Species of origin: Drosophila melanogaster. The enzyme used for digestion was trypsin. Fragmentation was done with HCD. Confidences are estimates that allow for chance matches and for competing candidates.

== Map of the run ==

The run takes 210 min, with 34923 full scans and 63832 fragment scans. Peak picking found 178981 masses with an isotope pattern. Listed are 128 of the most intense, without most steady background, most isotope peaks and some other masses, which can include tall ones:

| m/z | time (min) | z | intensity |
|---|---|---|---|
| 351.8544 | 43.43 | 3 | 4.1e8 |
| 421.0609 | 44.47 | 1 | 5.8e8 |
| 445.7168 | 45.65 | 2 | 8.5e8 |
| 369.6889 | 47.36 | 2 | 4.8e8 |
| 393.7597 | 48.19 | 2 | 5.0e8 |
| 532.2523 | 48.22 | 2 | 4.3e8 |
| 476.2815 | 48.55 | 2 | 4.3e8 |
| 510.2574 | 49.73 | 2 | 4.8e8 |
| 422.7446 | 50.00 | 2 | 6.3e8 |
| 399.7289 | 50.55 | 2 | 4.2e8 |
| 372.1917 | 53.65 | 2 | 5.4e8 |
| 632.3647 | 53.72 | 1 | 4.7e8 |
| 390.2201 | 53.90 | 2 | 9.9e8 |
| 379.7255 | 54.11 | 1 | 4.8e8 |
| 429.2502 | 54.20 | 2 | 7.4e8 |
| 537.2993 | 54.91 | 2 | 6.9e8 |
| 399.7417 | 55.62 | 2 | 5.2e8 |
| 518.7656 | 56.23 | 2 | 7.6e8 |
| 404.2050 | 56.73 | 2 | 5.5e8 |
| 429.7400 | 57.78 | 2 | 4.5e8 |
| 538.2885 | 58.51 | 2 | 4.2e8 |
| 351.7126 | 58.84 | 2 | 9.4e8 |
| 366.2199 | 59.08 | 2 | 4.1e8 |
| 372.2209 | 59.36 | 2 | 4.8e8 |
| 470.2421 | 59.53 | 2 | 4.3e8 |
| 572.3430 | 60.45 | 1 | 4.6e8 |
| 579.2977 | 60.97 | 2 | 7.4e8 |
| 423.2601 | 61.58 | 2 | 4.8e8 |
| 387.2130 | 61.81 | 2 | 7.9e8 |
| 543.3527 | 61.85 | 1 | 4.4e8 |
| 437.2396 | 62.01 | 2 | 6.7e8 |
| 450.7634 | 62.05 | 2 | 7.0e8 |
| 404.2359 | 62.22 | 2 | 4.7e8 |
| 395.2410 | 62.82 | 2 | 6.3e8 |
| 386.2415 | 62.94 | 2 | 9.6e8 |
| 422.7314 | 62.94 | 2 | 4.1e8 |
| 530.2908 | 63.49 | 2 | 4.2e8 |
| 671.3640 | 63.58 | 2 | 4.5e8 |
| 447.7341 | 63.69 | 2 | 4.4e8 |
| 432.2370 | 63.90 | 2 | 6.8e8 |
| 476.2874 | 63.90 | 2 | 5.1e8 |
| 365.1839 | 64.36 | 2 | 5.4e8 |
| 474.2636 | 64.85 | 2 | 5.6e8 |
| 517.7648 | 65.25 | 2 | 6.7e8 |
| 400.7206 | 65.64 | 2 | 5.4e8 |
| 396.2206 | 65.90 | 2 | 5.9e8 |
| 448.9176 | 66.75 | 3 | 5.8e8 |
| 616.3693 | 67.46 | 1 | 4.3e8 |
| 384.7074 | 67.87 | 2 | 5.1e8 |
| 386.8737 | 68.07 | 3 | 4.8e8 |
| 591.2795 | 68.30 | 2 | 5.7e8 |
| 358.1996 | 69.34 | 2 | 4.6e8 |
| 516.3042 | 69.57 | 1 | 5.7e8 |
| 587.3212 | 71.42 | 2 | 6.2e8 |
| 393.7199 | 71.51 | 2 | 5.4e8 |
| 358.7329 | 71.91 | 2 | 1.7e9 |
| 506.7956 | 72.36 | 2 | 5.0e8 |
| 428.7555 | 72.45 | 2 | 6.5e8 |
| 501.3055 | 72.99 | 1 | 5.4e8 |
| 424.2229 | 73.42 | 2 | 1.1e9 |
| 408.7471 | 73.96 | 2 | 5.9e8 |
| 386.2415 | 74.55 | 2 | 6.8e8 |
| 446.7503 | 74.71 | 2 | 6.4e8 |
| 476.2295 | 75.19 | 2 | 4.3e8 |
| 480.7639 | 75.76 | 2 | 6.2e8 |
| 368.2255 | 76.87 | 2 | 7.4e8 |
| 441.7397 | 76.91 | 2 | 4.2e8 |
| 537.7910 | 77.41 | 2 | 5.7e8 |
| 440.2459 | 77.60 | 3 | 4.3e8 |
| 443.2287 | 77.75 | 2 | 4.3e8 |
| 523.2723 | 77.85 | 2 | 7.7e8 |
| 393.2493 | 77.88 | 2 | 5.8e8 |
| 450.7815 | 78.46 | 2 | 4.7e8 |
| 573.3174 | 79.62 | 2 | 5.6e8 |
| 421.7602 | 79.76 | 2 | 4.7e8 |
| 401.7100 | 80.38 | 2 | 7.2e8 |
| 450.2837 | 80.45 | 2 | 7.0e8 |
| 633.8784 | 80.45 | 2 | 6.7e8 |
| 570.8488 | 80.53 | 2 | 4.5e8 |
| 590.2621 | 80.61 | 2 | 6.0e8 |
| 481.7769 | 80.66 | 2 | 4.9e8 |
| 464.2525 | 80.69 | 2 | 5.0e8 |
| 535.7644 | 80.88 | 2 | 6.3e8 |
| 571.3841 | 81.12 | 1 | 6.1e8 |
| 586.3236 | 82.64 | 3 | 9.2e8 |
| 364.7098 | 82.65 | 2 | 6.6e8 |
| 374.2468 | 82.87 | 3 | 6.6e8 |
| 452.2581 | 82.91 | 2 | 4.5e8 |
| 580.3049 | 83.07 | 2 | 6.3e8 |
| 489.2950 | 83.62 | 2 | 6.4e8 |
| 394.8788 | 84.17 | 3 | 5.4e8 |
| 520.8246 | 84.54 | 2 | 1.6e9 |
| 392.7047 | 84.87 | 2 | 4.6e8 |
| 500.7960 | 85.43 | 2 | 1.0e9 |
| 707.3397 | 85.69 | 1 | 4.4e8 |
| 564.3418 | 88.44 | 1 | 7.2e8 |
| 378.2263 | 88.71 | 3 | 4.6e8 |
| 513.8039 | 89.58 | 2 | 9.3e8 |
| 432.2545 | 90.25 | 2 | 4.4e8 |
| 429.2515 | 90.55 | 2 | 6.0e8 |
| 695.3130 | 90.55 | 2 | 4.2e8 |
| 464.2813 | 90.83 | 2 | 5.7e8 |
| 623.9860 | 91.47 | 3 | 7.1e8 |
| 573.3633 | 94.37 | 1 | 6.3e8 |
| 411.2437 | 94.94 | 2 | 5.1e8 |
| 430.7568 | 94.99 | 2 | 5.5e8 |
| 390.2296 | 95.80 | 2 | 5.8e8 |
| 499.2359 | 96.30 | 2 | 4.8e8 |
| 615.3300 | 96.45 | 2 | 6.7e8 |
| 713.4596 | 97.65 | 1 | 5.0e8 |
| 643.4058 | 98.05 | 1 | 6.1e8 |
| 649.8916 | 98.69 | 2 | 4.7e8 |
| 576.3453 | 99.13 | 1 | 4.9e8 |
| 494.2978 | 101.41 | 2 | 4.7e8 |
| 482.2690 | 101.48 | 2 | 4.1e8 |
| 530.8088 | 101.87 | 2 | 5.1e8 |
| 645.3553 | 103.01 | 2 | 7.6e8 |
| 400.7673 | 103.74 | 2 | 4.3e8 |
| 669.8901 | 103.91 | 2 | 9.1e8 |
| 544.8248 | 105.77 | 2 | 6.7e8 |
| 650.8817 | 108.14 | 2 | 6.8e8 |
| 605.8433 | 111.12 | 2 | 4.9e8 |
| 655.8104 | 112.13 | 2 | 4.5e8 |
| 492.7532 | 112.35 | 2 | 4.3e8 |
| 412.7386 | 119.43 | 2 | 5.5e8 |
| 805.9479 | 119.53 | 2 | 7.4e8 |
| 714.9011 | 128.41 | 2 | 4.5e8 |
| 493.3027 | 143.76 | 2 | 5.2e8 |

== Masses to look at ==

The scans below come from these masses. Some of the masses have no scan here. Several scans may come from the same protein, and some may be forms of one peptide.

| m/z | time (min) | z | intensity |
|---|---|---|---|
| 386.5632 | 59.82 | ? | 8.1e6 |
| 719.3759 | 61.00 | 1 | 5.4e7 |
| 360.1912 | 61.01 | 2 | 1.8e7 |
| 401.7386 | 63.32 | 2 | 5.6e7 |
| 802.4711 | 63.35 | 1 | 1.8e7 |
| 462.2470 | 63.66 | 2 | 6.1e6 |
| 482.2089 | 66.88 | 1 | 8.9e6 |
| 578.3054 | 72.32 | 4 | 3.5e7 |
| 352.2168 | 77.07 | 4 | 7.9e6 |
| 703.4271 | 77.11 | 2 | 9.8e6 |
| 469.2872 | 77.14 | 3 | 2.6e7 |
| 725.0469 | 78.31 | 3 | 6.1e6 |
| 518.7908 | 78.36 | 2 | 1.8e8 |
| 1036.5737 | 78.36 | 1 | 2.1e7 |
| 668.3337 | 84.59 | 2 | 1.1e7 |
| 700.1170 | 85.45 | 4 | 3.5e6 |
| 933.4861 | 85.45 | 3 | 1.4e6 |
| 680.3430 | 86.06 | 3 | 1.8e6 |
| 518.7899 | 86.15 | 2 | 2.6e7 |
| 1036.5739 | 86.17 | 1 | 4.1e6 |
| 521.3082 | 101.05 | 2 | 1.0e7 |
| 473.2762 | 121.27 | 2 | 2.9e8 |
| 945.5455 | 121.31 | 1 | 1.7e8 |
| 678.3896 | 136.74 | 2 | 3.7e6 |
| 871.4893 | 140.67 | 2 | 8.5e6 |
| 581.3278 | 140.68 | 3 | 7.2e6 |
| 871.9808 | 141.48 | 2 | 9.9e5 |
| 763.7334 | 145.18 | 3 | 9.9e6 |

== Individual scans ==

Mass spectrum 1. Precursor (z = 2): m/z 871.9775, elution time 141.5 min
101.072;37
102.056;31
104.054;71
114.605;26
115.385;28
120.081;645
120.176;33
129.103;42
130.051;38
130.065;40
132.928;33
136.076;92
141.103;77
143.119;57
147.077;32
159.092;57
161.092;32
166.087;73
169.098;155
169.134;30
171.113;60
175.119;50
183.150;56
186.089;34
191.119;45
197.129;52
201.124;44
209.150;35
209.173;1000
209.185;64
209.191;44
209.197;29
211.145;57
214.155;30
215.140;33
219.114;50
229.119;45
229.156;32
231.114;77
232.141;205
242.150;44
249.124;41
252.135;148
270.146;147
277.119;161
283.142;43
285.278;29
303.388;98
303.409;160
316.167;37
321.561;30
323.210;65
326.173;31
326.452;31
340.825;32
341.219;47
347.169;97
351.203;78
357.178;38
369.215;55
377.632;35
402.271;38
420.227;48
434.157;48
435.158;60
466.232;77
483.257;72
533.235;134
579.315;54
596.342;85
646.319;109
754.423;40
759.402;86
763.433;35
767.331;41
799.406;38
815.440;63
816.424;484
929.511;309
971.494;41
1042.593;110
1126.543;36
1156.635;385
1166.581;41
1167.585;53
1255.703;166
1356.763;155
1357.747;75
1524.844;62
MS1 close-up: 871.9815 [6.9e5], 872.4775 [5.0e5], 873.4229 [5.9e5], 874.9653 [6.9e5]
Explained peaks:
y1 175.119
y2 232.141
y3 347.169
y5 533.235
y6 646.319
y7 759.402
y8 816.424
y9 929.511
y10 1042.593
y11 1156.635
y12 1255.703
y13 1356.763
y15 1524.844
b2 219.114
b3 316.167
a2 191.119
int. PAT-H2O 252.135
int. PAT 270.146
int. NLL 341.219
int. PATV 369.215
int. PATVN 483.257
int. PATVNL 596.342
F immonium 120.081
Suggested sequence: FAPATVNLLGLLADN(deam)GR - very strong, 99%
Source protein: ATP synthase subunit O, mitochondrial (ATPsynO, Q24439)

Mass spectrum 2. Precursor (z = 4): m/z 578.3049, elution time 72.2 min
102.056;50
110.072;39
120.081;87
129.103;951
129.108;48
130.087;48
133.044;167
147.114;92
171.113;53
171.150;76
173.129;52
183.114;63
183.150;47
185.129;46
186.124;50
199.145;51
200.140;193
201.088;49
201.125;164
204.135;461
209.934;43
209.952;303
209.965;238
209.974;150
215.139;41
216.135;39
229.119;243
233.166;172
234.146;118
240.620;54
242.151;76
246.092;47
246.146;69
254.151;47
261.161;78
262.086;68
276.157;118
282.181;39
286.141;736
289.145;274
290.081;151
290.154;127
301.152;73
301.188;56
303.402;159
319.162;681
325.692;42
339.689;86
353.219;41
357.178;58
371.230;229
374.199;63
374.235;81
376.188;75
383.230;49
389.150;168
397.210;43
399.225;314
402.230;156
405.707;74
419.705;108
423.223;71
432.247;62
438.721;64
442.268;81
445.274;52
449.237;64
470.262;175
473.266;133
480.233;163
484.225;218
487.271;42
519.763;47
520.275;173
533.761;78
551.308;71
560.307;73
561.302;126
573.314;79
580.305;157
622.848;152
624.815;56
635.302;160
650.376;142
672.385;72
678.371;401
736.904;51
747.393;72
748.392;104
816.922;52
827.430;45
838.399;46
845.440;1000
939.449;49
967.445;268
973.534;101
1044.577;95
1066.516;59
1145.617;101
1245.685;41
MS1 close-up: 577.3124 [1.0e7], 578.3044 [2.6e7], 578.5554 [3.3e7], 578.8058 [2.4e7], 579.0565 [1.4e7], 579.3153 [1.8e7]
Explained peaks:
y1 147.114
y2 234.146
y4 449.237
y5 520.275
y6 635.302
y7 748.392
y8 845.440
y8^2 423.223
y9 973.534
y9^2 487.271
y10 1044.577
y11 1145.617
y11^2 573.314
y12^2 622.848
y13^2 672.385
y14^2 736.904
y15^2 816.922
b4 480.233
b4^2 240.620
b5^2 290.154
b6 678.371
b6^2 339.689
b7 838.399
b7^2 419.705
b8 967.445
b8^2 484.225
b9 1066.516
b9^2 533.761
y1-H2O 129.103
y1-NH3 130.087
y2-H2O 216.135
y8-H2O 827.430
b2-H2O 276.157
b11-H2O^2 624.815
a6 650.376
a8 939.449
int. GEV 286.141
int. TAK 301.188
int. VVTA 371.230
int. VC(cam)E 389.150
int. PLDA 397.210
E immonium 102.056
H immonium 110.072
C(cam) immonium 133.044
Suggested sequence: HRGEVVC(cam)EVVTAKPLDASQSK - very strong, 99%
Source protein: ATP synthase subunit O, mitochondrial (ATPsynO, Q24439)

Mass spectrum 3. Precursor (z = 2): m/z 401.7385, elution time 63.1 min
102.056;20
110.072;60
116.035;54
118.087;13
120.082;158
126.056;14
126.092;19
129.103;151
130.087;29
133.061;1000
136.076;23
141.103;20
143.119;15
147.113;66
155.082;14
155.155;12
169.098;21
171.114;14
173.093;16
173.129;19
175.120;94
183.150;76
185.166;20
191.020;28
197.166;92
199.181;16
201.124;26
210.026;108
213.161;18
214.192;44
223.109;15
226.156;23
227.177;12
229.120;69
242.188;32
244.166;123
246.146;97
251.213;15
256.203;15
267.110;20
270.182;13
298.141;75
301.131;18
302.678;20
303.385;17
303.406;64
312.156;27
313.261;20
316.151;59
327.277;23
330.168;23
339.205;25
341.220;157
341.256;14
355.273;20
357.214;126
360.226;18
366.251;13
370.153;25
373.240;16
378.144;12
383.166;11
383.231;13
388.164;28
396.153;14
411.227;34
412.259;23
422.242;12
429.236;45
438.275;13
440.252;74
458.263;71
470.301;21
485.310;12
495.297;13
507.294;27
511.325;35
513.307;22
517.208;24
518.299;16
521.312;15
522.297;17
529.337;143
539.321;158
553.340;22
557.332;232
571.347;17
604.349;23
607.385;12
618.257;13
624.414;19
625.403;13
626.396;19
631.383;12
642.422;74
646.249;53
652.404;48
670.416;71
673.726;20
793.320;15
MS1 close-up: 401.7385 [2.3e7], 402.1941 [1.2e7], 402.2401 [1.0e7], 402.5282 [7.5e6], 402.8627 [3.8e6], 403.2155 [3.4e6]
Explained peaks:
y1 133.061
y2 246.146
b2 242.188
b3 357.214
b4 458.263
b5 557.332
b6 670.416
y1-NH3 116.035
y2-NH3 229.120
y4-NH3 429.236
b3-H2O 339.205
b4-H2O 440.252
b5-H2O 539.321
b6-H2O 652.404
a2 214.192
a5 529.337
a6 642.422
int. TV-CO 173.129
int. VI-CO 185.166
int. TV 201.124
int. VI 213.161
int. DTV-H2O 298.141
int. LDT-H2O 312.156
int. DTV 316.151
int. LDT 330.168
Suggested sequence: KLDTVIN - strong, 95%
Source protein: ATP synthase subunit O, mitochondrial (ATPsynO, Q24439) (or a close relative)

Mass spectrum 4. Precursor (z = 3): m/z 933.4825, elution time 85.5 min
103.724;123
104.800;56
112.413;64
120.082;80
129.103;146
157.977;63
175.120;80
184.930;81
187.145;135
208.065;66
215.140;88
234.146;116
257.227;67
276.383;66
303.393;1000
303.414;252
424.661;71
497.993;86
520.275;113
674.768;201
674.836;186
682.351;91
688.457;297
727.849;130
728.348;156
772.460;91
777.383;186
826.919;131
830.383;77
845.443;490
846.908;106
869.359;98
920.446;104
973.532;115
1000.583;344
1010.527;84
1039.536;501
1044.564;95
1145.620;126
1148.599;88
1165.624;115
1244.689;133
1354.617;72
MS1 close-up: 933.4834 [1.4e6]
Explained peaks:
y2 234.146
y5 520.275
y8 845.443
y9 973.532
y10 1044.564
y11 1145.620
y12 1244.689
b2 215.140
b11 1165.624
b13^2 727.849
b14^2 777.383
b15^2 826.919
y1-H2O 129.103
b11-NH3 1148.599
a2 187.145
b13^2 M+1 728.348
Suggested sequence: TIMAAHRGEVVC(cam)EVVTAKPLDASQSK as its M+1 isotope - strong, 90%
Source protein: ATP synthase subunit O, mitochondrial (ATPsynO, Q24439)

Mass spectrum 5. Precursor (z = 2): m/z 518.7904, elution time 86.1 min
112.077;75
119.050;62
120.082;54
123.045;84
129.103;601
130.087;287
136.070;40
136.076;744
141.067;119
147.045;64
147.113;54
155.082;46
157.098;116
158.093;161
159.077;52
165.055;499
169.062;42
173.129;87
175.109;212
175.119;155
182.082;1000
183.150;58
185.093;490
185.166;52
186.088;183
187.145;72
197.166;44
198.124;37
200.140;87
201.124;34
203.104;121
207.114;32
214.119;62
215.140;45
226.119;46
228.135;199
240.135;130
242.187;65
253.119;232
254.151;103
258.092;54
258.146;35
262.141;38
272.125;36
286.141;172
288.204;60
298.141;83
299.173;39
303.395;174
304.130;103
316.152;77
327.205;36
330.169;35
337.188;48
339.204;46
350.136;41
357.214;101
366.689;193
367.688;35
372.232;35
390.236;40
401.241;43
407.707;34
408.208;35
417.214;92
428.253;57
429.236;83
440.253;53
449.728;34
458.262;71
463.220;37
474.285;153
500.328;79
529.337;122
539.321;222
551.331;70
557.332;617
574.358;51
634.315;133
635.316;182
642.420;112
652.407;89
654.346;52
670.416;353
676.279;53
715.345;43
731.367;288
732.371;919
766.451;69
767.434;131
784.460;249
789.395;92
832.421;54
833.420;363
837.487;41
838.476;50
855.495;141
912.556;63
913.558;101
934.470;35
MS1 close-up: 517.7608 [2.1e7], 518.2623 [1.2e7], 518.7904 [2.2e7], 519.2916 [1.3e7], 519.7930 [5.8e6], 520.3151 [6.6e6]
Compared with scan 3, the neutral mass is about 234.10 Da heavier. Shared peaks include that scan's b2, b3, b4, b5 and b6.
Explained peaks:
y1 182.082
y2 253.119
b2 242.187
b3 357.214
b4 458.262
b5 557.332
b6 670.416
b7 784.460
b8 855.495
b8^2 428.253
y3-NH3 350.136
y4-NH3 463.220
b3-H2O 339.204
b4-H2O 440.253
b5-H2O 539.321
b6-H2O 652.407
b7-H2O 766.451
b7-NH3 767.434
b8-H2O 837.487
b8-NH3 838.476
a5 529.337
a6 642.420
int. DTV-H2O 298.141
int. INA 299.173
int. DTV 316.152
int. VIN 327.205
int. LDT 330.169
int. LDTV 429.236
Y immonium 136.076
Suggested sequence: KLDTVINAY - very strong, 99%
Source protein: ATP synthase subunit O, mitochondrial (ATPsynO, Q24439)

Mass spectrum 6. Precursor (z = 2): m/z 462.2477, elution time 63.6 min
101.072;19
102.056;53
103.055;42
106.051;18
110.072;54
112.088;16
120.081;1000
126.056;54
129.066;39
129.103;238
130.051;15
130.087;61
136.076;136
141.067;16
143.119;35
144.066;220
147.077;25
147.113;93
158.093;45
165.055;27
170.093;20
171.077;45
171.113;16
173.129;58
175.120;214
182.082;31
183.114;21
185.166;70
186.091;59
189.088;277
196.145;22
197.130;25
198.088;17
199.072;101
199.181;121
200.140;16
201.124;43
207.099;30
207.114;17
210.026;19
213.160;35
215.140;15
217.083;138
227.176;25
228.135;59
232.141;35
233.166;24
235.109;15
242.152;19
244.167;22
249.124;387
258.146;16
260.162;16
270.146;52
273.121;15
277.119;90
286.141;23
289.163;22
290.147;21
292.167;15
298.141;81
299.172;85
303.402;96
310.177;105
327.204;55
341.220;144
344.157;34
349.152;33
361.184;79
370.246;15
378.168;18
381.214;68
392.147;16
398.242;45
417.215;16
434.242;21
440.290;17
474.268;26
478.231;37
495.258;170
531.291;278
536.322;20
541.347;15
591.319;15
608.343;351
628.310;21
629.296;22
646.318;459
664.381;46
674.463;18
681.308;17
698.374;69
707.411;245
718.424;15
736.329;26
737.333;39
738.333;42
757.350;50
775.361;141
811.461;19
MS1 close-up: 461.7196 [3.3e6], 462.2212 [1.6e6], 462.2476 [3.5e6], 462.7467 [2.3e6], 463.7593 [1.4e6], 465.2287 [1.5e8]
Explained peaks:
y1 147.113
y2 310.177
y3 381.214
y4 495.258
y5 608.343
y6 707.411
b2 217.083
y1-H2O 129.103
y1-NH3 130.087
y2-H2O 292.167
y4-NH3 478.231
y5-NH3 591.319
b2-H2O 199.072
b3-H2O 298.141
a2 189.088
int. INA 299.172
int. VIN 327.204
int. NAY 349.152
int. VINA 398.242
Y immonium 136.076
Suggested sequence: DTVINAYK - very strong, 99%
Source protein: ATP synthase subunit O, mitochondrial (ATPsynO, Q24439)

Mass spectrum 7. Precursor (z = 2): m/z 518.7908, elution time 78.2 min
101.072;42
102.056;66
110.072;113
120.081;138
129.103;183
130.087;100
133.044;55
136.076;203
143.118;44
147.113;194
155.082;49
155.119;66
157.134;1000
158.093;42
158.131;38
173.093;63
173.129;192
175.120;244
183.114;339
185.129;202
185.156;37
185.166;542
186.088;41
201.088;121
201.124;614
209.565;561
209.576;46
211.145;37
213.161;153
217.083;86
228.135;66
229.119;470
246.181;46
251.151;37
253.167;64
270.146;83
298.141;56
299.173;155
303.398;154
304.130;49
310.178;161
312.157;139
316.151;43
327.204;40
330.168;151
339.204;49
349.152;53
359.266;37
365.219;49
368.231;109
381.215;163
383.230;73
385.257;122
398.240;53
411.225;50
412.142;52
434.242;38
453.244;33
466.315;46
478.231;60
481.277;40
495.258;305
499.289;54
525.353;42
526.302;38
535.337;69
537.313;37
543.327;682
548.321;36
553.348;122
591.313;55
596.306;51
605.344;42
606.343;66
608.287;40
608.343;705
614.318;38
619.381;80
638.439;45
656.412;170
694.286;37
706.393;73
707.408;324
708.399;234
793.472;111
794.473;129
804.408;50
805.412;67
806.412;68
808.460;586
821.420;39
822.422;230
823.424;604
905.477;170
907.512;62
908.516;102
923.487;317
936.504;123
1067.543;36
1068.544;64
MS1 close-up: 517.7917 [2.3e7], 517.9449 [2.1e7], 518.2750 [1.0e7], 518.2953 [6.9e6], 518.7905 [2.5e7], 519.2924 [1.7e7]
Against scan 6, the neutral mass is about 113.09 Da heavier. The peaks in common include that scan's y1, y2, y3, y4, y5 and y6. Shifted by that mass: that scan's b2 to 330.168 (b3 here).
Explained peaks:
y1 147.113
y2 310.178
y3 381.215
y4 495.258
y5 608.343
y6 707.408
y7 808.460
y8 923.487
b2 229.119
b3 330.168
y1-H2O 129.103
y1-NH3 130.087
y4-NH3 478.231
y5-NH3 591.313
y8-H2O 905.477
y8-H2O^2 453.244
b3-H2O 312.157
b4-H2O 411.225
a2 201.124
int. DTV-H2O 298.141
int. INA 299.173
int. DTV 316.151
int. VIN 327.204
int. NAY 349.152
int. VINA 398.240
Y immonium 136.076
Suggested sequence: LDTVINAYK - very strong, 99%
Source protein: ATP synthase subunit O, mitochondrial (ATPsynO, Q24439)

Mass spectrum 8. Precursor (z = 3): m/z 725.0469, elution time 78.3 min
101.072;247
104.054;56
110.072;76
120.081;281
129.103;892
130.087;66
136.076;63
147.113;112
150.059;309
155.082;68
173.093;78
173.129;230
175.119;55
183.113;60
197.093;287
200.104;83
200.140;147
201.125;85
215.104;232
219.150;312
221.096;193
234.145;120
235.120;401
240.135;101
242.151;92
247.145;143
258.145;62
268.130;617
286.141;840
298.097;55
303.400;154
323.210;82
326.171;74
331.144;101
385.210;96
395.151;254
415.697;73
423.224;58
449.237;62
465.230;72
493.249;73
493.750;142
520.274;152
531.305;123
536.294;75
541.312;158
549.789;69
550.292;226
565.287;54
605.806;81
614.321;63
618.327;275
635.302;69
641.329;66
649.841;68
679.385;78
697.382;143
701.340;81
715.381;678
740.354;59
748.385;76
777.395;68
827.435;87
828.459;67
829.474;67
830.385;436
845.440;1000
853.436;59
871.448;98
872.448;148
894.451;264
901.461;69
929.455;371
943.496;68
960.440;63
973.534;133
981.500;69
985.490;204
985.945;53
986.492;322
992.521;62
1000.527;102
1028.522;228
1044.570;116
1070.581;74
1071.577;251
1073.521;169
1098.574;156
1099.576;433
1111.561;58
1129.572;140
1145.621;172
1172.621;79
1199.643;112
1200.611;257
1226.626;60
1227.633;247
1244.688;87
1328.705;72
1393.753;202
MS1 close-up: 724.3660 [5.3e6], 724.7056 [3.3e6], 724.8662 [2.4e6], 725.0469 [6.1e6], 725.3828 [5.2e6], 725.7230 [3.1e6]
Compared with scan 2, this peptide measures about 137.07 Da lighter. Shared peaks include scan 2's y5, y6, y7, y8, y8^2, y9, y10 and y11. Shifted by that mass, divided by the ion's charge: that scan's b6 to 541.312 (b5 here), b7 to 701.340 (b6 here), b8 to 830.385 (b7 here), b8^2 to 415.697 (b7^2 here), b9 to 929.455 (b8 here).
Explained peaks:
y1 147.113
y2 234.145
y4 449.237
y5 520.274
y6 635.302
y7 748.385
y8 845.440
y8^2 423.224
y9 973.534
y10 1044.570
y11 1145.621
y12 1244.688
b5 541.312
b6 701.340
b7 830.385
b7^2 415.697
b8 929.455
b8^2 465.230
b9 1028.522
b10 1129.572
b10^2 565.287
b11 1200.611
b12 1328.705
b15^2 827.435
y1-H2O 129.103
y1-NH3 130.087
y3-NH3^2 173.093
b10-H2O 1111.561
a8 901.461
a9 1000.527
a11 1172.621
int. GEV-H2O 268.130
int. GEV 286.141
int. PLD 326.171
int. GEVV 385.210
Q immonium 101.072
Suggested sequence: RGEVVC(cam)EVVTAKPLDASQSK - strong, 90%
Source protein: ATP synthase subunit O, mitochondrial (ATPsynO, Q24439)

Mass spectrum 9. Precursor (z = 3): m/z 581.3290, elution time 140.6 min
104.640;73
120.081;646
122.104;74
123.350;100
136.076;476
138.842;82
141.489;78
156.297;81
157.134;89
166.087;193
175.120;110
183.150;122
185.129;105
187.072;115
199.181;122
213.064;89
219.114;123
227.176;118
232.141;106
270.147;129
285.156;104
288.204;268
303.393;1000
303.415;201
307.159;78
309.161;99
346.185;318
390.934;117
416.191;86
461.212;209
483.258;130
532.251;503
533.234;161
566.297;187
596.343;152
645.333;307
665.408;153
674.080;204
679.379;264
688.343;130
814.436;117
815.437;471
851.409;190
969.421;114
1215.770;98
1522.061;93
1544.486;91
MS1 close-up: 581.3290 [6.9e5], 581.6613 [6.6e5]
Relative to scan 1, the neutral mass is about 0.98 Da lighter. Recurring here: that scan's b2, y1 and y2. Moved by the same mass: scan 1's y3 to 346.185, y5 to 532.251, y6 to 645.333, y8 to 815.437.
Explained peaks:
y1 175.120
y2 232.141
y3 346.185
y4 461.212
y5 532.251
y6 645.333
y8 815.437
b2 219.114
int. PAT 270.147
int. PATVN 483.258
int. PATVNL 596.343
F immonium 120.081
Suggested sequence: FAPATVNLLGLLADNGR - very strong, 99%
Source protein: ATP synthase subunit O, mitochondrial (ATPsynO, Q24439)

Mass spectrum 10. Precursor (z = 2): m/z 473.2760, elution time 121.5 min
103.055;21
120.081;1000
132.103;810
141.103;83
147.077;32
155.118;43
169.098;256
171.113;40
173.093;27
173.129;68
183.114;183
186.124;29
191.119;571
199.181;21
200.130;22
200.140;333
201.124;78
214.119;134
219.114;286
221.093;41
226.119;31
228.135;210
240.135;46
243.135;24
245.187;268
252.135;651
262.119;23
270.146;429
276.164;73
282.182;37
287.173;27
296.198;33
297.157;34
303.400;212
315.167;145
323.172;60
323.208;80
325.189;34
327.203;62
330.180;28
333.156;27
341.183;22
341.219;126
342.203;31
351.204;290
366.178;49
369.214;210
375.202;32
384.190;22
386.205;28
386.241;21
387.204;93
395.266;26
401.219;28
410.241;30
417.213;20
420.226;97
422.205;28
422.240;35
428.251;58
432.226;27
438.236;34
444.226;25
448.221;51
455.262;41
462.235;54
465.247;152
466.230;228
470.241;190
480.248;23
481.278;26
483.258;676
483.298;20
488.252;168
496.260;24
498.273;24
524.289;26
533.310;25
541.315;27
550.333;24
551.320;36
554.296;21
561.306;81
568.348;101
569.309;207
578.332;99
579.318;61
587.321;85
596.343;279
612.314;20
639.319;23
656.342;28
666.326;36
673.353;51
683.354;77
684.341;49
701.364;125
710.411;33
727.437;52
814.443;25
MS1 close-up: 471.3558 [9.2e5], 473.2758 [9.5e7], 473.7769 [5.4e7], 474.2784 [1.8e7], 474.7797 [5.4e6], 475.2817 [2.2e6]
Against scan 1, this peptide measures about 797.40 Da lighter. Recurring here: that scan's b2. Shifted by that mass: that scan's y10 to 245.187 (y2 here), y15 to 727.437 (y7 here).
Explained peaks:
y1 132.103
y2 245.187
y7 727.437
b2 219.114
b4 387.204
b5 488.252
b6 587.321
b7 701.364
b8 814.443
y3-H2O 341.219
y3-NH3 342.203
y7-NH3 710.411
b5-H2O 470.241
b6-H2O 569.309
b7-H2O 683.354
b7-NH3 684.341
a2 191.119
int. APA 240.135
int. PAT-H2O 252.135
int. PAT 270.146
int. TVN-H2O 297.157
int. TVN 315.167
int. VNL 327.203
int. APAT 341.183
int. PATV 369.214
int. ATVN 386.205
int. TVNL 428.251
int. PATVN 483.258
int. PATVNL 596.343
F immonium 120.081
Suggested sequence: FAPATVNLL - very strong, 99%
Source protein: ATP synthase subunit O, mitochondrial (ATPsynO, Q24439)

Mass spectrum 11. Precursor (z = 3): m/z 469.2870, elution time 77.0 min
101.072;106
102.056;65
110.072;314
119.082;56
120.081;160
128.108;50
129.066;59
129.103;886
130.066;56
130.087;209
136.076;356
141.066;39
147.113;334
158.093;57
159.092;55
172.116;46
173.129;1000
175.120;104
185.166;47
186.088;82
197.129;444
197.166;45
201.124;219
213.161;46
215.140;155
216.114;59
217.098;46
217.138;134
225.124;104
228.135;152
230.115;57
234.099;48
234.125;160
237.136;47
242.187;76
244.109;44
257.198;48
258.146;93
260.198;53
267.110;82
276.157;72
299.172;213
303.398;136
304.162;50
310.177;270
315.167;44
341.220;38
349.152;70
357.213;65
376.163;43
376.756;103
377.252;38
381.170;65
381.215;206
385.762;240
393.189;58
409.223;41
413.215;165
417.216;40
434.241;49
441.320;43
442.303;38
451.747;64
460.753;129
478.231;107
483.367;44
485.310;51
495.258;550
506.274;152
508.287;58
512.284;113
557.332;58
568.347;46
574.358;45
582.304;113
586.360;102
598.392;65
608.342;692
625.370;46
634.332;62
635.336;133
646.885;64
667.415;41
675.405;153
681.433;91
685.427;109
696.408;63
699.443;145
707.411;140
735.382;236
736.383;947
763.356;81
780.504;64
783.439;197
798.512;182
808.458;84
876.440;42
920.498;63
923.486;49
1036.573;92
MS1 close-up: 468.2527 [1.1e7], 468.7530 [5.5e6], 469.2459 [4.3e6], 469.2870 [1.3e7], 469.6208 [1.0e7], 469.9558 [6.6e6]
Relative to scan 7, this peptide measures about 369.27 Da heavier. The peaks in common include that scan's y1, y2, y3, y4, y5, y6, y7 and y8. Shifted by that mass: scan 7's b2 to 598.392 (b5 here), b3 to 699.443 (b6 here).
Explained peaks:
y1 147.113
y2 310.177
y3 381.215
y4 495.258
y5 608.342
y6 707.411
y7 808.458
y8 923.486
y9 1036.573
y11^2 646.885
b2 242.187
b4 483.367
b5 598.392
b6 699.443
b7 798.512
y1-H2O 129.103
y1-NH3 130.087
y4-NH3 478.231
b6-H2O 681.433
b6-H2O^2 341.220
b7-H2O 780.504
int. INA 299.172
int. NAY 349.152
int. KLD 357.213
int. KKLD 485.310
Y immonium 136.076
Suggested sequence: LKKLDTVINAYK - very strong, 99%
Source protein: ATP synthase subunit O, mitochondrial (ATPsynO, Q24439)
Further peaks fit a co-eluting peptide: ELGWHSALVHEK (3+, m/z 469.25): y2 276.157, y3 413.215, y4 512.284, y5 625.370, y6 696.408, y7 783.439, y8 920.498

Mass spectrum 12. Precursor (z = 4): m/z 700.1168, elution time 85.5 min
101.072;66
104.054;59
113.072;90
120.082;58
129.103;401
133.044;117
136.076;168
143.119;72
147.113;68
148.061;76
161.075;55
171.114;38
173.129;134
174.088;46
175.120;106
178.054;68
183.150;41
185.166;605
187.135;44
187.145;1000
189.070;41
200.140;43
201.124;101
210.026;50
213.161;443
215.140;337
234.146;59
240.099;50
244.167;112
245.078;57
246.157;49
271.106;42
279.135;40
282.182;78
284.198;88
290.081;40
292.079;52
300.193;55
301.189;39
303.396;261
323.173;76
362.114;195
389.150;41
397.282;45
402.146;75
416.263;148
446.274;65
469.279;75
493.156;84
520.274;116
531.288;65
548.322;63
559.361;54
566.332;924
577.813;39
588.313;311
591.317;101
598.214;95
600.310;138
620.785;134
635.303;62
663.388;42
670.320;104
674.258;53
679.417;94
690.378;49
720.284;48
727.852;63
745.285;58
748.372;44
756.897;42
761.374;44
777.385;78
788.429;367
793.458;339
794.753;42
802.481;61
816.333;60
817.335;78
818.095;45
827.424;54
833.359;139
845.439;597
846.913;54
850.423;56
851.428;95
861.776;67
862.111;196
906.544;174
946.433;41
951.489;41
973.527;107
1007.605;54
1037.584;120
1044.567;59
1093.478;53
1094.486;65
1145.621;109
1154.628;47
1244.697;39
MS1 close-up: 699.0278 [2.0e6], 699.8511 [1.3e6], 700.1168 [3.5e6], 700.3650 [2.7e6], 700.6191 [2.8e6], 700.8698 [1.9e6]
Against scan 2, this peptide measures about 487.25 Da heavier. Recurring here: scan 2's y1, y2, y5, y6, y8, y9, y10 and y11. Shifted by that mass, divided by the ion's charge: scan 2's b8^2 to 727.852 (b13^2 here), b9^2 to 777.385 (b14^2 here).
Explained peaks:
y1 147.113
y2 234.146
y5 520.274
y6 635.303
y8 845.439
y9 973.527
y10 1044.567
y11 1145.621
y12 1244.697
y23^3 818.095
y24^3 861.776
b2 215.140
b13^2 727.852
b14^2 777.385
y1-H2O 129.103
y8-H2O 827.424
a2 187.145
int. VVT-H2O 282.182
int. VVT 300.193
int. TAK 301.189
int. VC(cam)E 389.150
Q immonium 101.072
M immonium 104.054
C(cam) immonium 133.044
y24^3 M+1 862.111
Suggested sequence: TIMAAHRGEVVC(cam)EVVTAKPLDASQSK - very strong, 99%
Source protein: ATP synthase subunit O, mitochondrial (ATPsynO, Q24439)

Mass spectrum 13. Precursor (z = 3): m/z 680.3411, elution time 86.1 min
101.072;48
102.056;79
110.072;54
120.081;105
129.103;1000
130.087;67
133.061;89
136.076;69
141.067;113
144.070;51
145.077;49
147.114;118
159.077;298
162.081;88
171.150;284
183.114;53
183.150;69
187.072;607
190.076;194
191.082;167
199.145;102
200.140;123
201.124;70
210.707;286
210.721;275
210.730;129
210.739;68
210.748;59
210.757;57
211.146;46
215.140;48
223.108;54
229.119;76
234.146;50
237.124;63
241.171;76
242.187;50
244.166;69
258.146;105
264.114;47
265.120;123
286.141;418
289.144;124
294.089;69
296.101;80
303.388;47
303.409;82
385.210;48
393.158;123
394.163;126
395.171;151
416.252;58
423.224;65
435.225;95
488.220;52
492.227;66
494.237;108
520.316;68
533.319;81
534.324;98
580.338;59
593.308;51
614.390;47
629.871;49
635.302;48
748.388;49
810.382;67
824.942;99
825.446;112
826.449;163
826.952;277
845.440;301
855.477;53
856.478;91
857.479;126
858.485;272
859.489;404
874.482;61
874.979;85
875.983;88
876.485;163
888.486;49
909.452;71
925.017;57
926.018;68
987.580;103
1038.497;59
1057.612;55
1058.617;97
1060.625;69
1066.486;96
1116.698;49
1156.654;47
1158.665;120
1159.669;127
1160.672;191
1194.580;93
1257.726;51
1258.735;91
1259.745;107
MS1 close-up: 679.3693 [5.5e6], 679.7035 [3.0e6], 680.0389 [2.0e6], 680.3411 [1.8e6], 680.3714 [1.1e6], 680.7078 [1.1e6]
Against scan 8, this peptide measures about 134.12 Da lighter. The peaks in common include that scan's y1, y2, y6, y7, y8 and y8^2. Moved by the same mass: that scan's b11 to 1066.486 (b10 here), b12 to 1194.580 (b11 here).
Explained peaks:
y1 147.114
y2 234.146
y6 635.302
y7 748.388
y8 845.440
y8^2 423.224
b2 187.072
b3 286.141
b4 385.210
b10 1066.486
b11 1194.580
y1-H2O 129.103
y1-NH3 130.087
a2 159.077
a3 258.146
a10 1038.497
int. EVVC(cam) 488.220
Q immonium 101.072
E immonium 102.056
Suggested sequence: GEVVC(cam)EVVTAKPLDASQSK with a sodium ion in place of a proton (+21.982 Da); the site is not settled - strong, 90%
Source protein: ATP synthase subunit O, mitochondrial (ATPsynO, Q24439)

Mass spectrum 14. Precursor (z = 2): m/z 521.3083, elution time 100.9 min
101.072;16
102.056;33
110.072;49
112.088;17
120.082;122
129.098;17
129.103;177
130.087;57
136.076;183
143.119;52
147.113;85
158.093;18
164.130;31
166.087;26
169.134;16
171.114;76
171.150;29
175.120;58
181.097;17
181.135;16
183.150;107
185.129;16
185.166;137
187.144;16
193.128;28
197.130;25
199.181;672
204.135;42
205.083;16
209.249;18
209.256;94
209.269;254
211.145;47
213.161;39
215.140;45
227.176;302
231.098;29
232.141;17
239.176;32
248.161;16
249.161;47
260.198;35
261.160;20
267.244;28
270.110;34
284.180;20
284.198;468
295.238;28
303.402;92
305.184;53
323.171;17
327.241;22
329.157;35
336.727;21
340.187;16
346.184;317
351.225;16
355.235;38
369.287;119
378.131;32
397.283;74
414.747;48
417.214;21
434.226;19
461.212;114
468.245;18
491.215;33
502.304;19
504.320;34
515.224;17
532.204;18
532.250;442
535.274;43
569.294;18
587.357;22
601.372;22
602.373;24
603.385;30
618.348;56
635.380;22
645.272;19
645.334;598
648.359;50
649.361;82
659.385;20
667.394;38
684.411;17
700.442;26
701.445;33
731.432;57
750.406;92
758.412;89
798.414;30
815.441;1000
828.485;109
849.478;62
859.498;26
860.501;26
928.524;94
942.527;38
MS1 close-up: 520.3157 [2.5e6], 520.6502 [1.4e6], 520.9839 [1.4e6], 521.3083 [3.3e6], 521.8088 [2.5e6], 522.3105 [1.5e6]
Compared with scan 9, the neutral mass is about 700.36 Da lighter. The peaks in common include that scan's y1, y2, y3, y4, y5, y6 and y8.
Explained peaks:
y1 175.120
y2 232.141
y3 346.184
y4 461.212
y5 532.250
y6 645.334
y6^2 323.171
y7 758.412
y8 815.441
y9 928.524
b2 227.176
b3 284.198
b4 397.283
y1-NH3 158.093
y3-NH3 329.157
y5-NH3 515.224
y8-NH3 798.414
a2 199.181
a4 369.287
int. LG-CO 143.119
int. LG 171.114
int. LA 185.129
int. GLLA 355.235
R-NH3 immonium 112.088
Suggested sequence: LLGLLADNGR - very strong, 99%
Source protein: ATP synthase subunit O, mitochondrial (ATPsynO, Q24439)

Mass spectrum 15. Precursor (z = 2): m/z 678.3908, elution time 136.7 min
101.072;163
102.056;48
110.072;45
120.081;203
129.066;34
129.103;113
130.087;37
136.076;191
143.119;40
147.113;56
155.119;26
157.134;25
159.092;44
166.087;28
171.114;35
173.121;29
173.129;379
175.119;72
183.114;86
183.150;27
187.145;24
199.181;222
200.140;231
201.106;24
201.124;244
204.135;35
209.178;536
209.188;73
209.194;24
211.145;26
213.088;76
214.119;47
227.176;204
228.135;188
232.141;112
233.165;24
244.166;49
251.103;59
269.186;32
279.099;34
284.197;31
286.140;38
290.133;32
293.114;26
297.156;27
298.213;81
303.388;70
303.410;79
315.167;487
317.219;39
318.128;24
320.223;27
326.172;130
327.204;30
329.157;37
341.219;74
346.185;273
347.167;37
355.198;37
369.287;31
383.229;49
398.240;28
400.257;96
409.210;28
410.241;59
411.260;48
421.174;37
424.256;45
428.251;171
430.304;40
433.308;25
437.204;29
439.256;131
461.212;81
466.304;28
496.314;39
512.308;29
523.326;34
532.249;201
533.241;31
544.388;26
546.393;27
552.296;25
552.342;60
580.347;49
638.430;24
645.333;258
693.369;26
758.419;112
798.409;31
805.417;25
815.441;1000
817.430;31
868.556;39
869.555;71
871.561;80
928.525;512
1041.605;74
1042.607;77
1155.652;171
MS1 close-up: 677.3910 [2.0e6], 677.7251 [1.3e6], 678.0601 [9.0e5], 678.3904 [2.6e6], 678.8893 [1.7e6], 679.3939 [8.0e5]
Compared with scan 14, the neutral mass is about 314.16 Da heavier. Recurring here: that scan's y2, y3, y4, y5, y6, y7, y8 and y9.
Explained peaks:
y1 175.119
y2 232.141
y3 346.185
y4 461.212
y5 532.249
y6 645.333
y7 758.419
y8 815.441
y9 928.525
y10 1041.605
y11 1155.652
b2 201.124
b3 315.167
b4 428.251
y3-NH3 329.157
y8-NH3 798.409
y10-H2O^2 512.308
b2-H2O 183.114
b3-H2O 297.156
b4-H2O 410.241
b5-H2O 523.326
b6-H2O 580.347
a2 173.129
a4 400.257
int. LG-CO 143.119
int. LG 171.114
int. LL-CO 199.181
int. NL-CO 200.140
int. VN 214.119
int. LL 227.176
int. NL 228.135
int. LLG 284.197
int. LLA 298.213
int. VNL 327.204
int. NLL 341.219
int. NLLG 398.240
y10 M+1 1042.607
Suggested sequence: TVNLLGLLADNGR - very strong, 99%
Source protein: ATP synthase subunit O, mitochondrial (ATPsynO, Q24439)

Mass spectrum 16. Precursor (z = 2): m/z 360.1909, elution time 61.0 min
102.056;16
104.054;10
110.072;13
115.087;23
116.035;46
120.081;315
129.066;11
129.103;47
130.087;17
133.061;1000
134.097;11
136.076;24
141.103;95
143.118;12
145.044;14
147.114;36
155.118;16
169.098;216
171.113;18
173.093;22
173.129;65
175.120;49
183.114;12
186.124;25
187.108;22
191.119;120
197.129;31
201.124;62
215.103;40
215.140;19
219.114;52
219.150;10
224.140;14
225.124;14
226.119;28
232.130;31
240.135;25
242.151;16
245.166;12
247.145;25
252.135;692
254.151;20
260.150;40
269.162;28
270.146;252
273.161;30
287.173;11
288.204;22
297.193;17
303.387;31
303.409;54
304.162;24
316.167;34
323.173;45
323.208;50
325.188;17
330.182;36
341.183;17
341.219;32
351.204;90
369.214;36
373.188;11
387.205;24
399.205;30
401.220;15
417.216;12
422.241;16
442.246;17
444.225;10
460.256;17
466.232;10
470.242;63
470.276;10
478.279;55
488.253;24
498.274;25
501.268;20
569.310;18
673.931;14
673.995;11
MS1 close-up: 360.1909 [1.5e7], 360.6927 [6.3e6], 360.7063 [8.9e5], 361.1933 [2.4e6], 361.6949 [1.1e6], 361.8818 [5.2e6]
Against scan 10, this peptide measures about 226.17 Da lighter. Recurring here: that scan's b2, b4 and b5. Shifted by that mass: that scan's y7 to 501.268 (y5 here).
Explained peaks:
y1 133.061
y2 232.130
y5 501.268
b2 219.114
b3 316.167
b4 387.205
b5 488.253
y1-NH3 116.035
y2-NH3 215.103
b5-H2O 470.242
b6-H2O 569.310
a2 191.119
a5 460.256
int. APA 240.135
int. PAT-H2O 252.135
int. PAT 270.146
int. APAT 341.183
int. PATV 369.214
F immonium 120.081
Suggested sequence: FAPATVN - strong, 95%
Source protein: ATP synthase subunit O, mitochondrial (ATPsynO, Q24439)

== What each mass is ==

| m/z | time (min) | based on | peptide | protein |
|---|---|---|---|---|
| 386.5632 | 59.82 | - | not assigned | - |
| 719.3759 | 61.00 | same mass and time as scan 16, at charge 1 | FAPATVN | ATPsynO |
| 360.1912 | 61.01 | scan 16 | FAPATVN | ATPsynO |
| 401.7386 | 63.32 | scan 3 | KLDTVIN | ATPsynO (or a close relative) |
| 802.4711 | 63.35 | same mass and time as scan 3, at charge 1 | KLDTVIN | ATPsynO (or a close relative) |
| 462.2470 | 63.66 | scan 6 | DTVINAYK | ATPsynO |
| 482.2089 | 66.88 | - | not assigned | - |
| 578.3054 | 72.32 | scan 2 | HRGEVVC(cam)EVVTAKPLDASQSK | ATPsynO |
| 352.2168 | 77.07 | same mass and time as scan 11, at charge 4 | LKKLDTVINAYK | ATPsynO |
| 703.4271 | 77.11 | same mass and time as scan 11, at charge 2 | LKKLDTVINAYK | ATPsynO |
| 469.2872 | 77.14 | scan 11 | LKKLDTVINAYK | ATPsynO |
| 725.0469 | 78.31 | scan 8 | RGEVVC(cam)EVVTAKPLDASQSK | ATPsynO |
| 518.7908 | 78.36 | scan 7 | LDTVINAYK | ATPsynO |
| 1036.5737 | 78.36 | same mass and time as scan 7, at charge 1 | LDTVINAYK | ATPsynO |
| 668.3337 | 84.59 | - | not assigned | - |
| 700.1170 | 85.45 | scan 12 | TIMAAHRGEVVC(cam)EVVTAKPLDASQSK | ATPsynO |
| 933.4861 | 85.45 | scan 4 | TIMAAHRGEVVC(cam)EVVTAKPLDASQSK as its M+1 isotope | ATPsynO |
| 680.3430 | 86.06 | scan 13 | GEVVC(cam)EVVTAKPLDASQSK plus a sodium ion in place of a proton (+21.982 Da), site not determined | ATPsynO |
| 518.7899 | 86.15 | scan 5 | KLDTVINAY | ATPsynO |
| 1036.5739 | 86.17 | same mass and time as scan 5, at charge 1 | KLDTVINAY | ATPsynO |
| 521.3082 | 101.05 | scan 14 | LLGLLADNGR | ATPsynO |
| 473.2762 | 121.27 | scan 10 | FAPATVNLL | ATPsynO |
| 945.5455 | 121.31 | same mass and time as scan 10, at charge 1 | FAPATVNLL | ATPsynO |
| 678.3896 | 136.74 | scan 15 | TVNLLGLLADNGR | ATPsynO |
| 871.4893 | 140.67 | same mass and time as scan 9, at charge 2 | FAPATVNLLGLLADNGR | ATPsynO |
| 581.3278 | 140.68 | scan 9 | FAPATVNLLGLLADNGR | ATPsynO |
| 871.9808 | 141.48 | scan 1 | FAPATVNLLGLLADN(deam)GR | ATPsynO |
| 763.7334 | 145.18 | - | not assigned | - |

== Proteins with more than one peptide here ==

- Scans 1, 2, 3, 4, 5, 6, 7, 8, 9, 10, 11, 12, 13, 14, 15 and 16: 14 peptides of ATP synthase subunit O, mitochondrial (ATPsynO, Q24439). These scans cover residues 97-151 of its 209 residues. 1 of the peptides could also come from a close relative.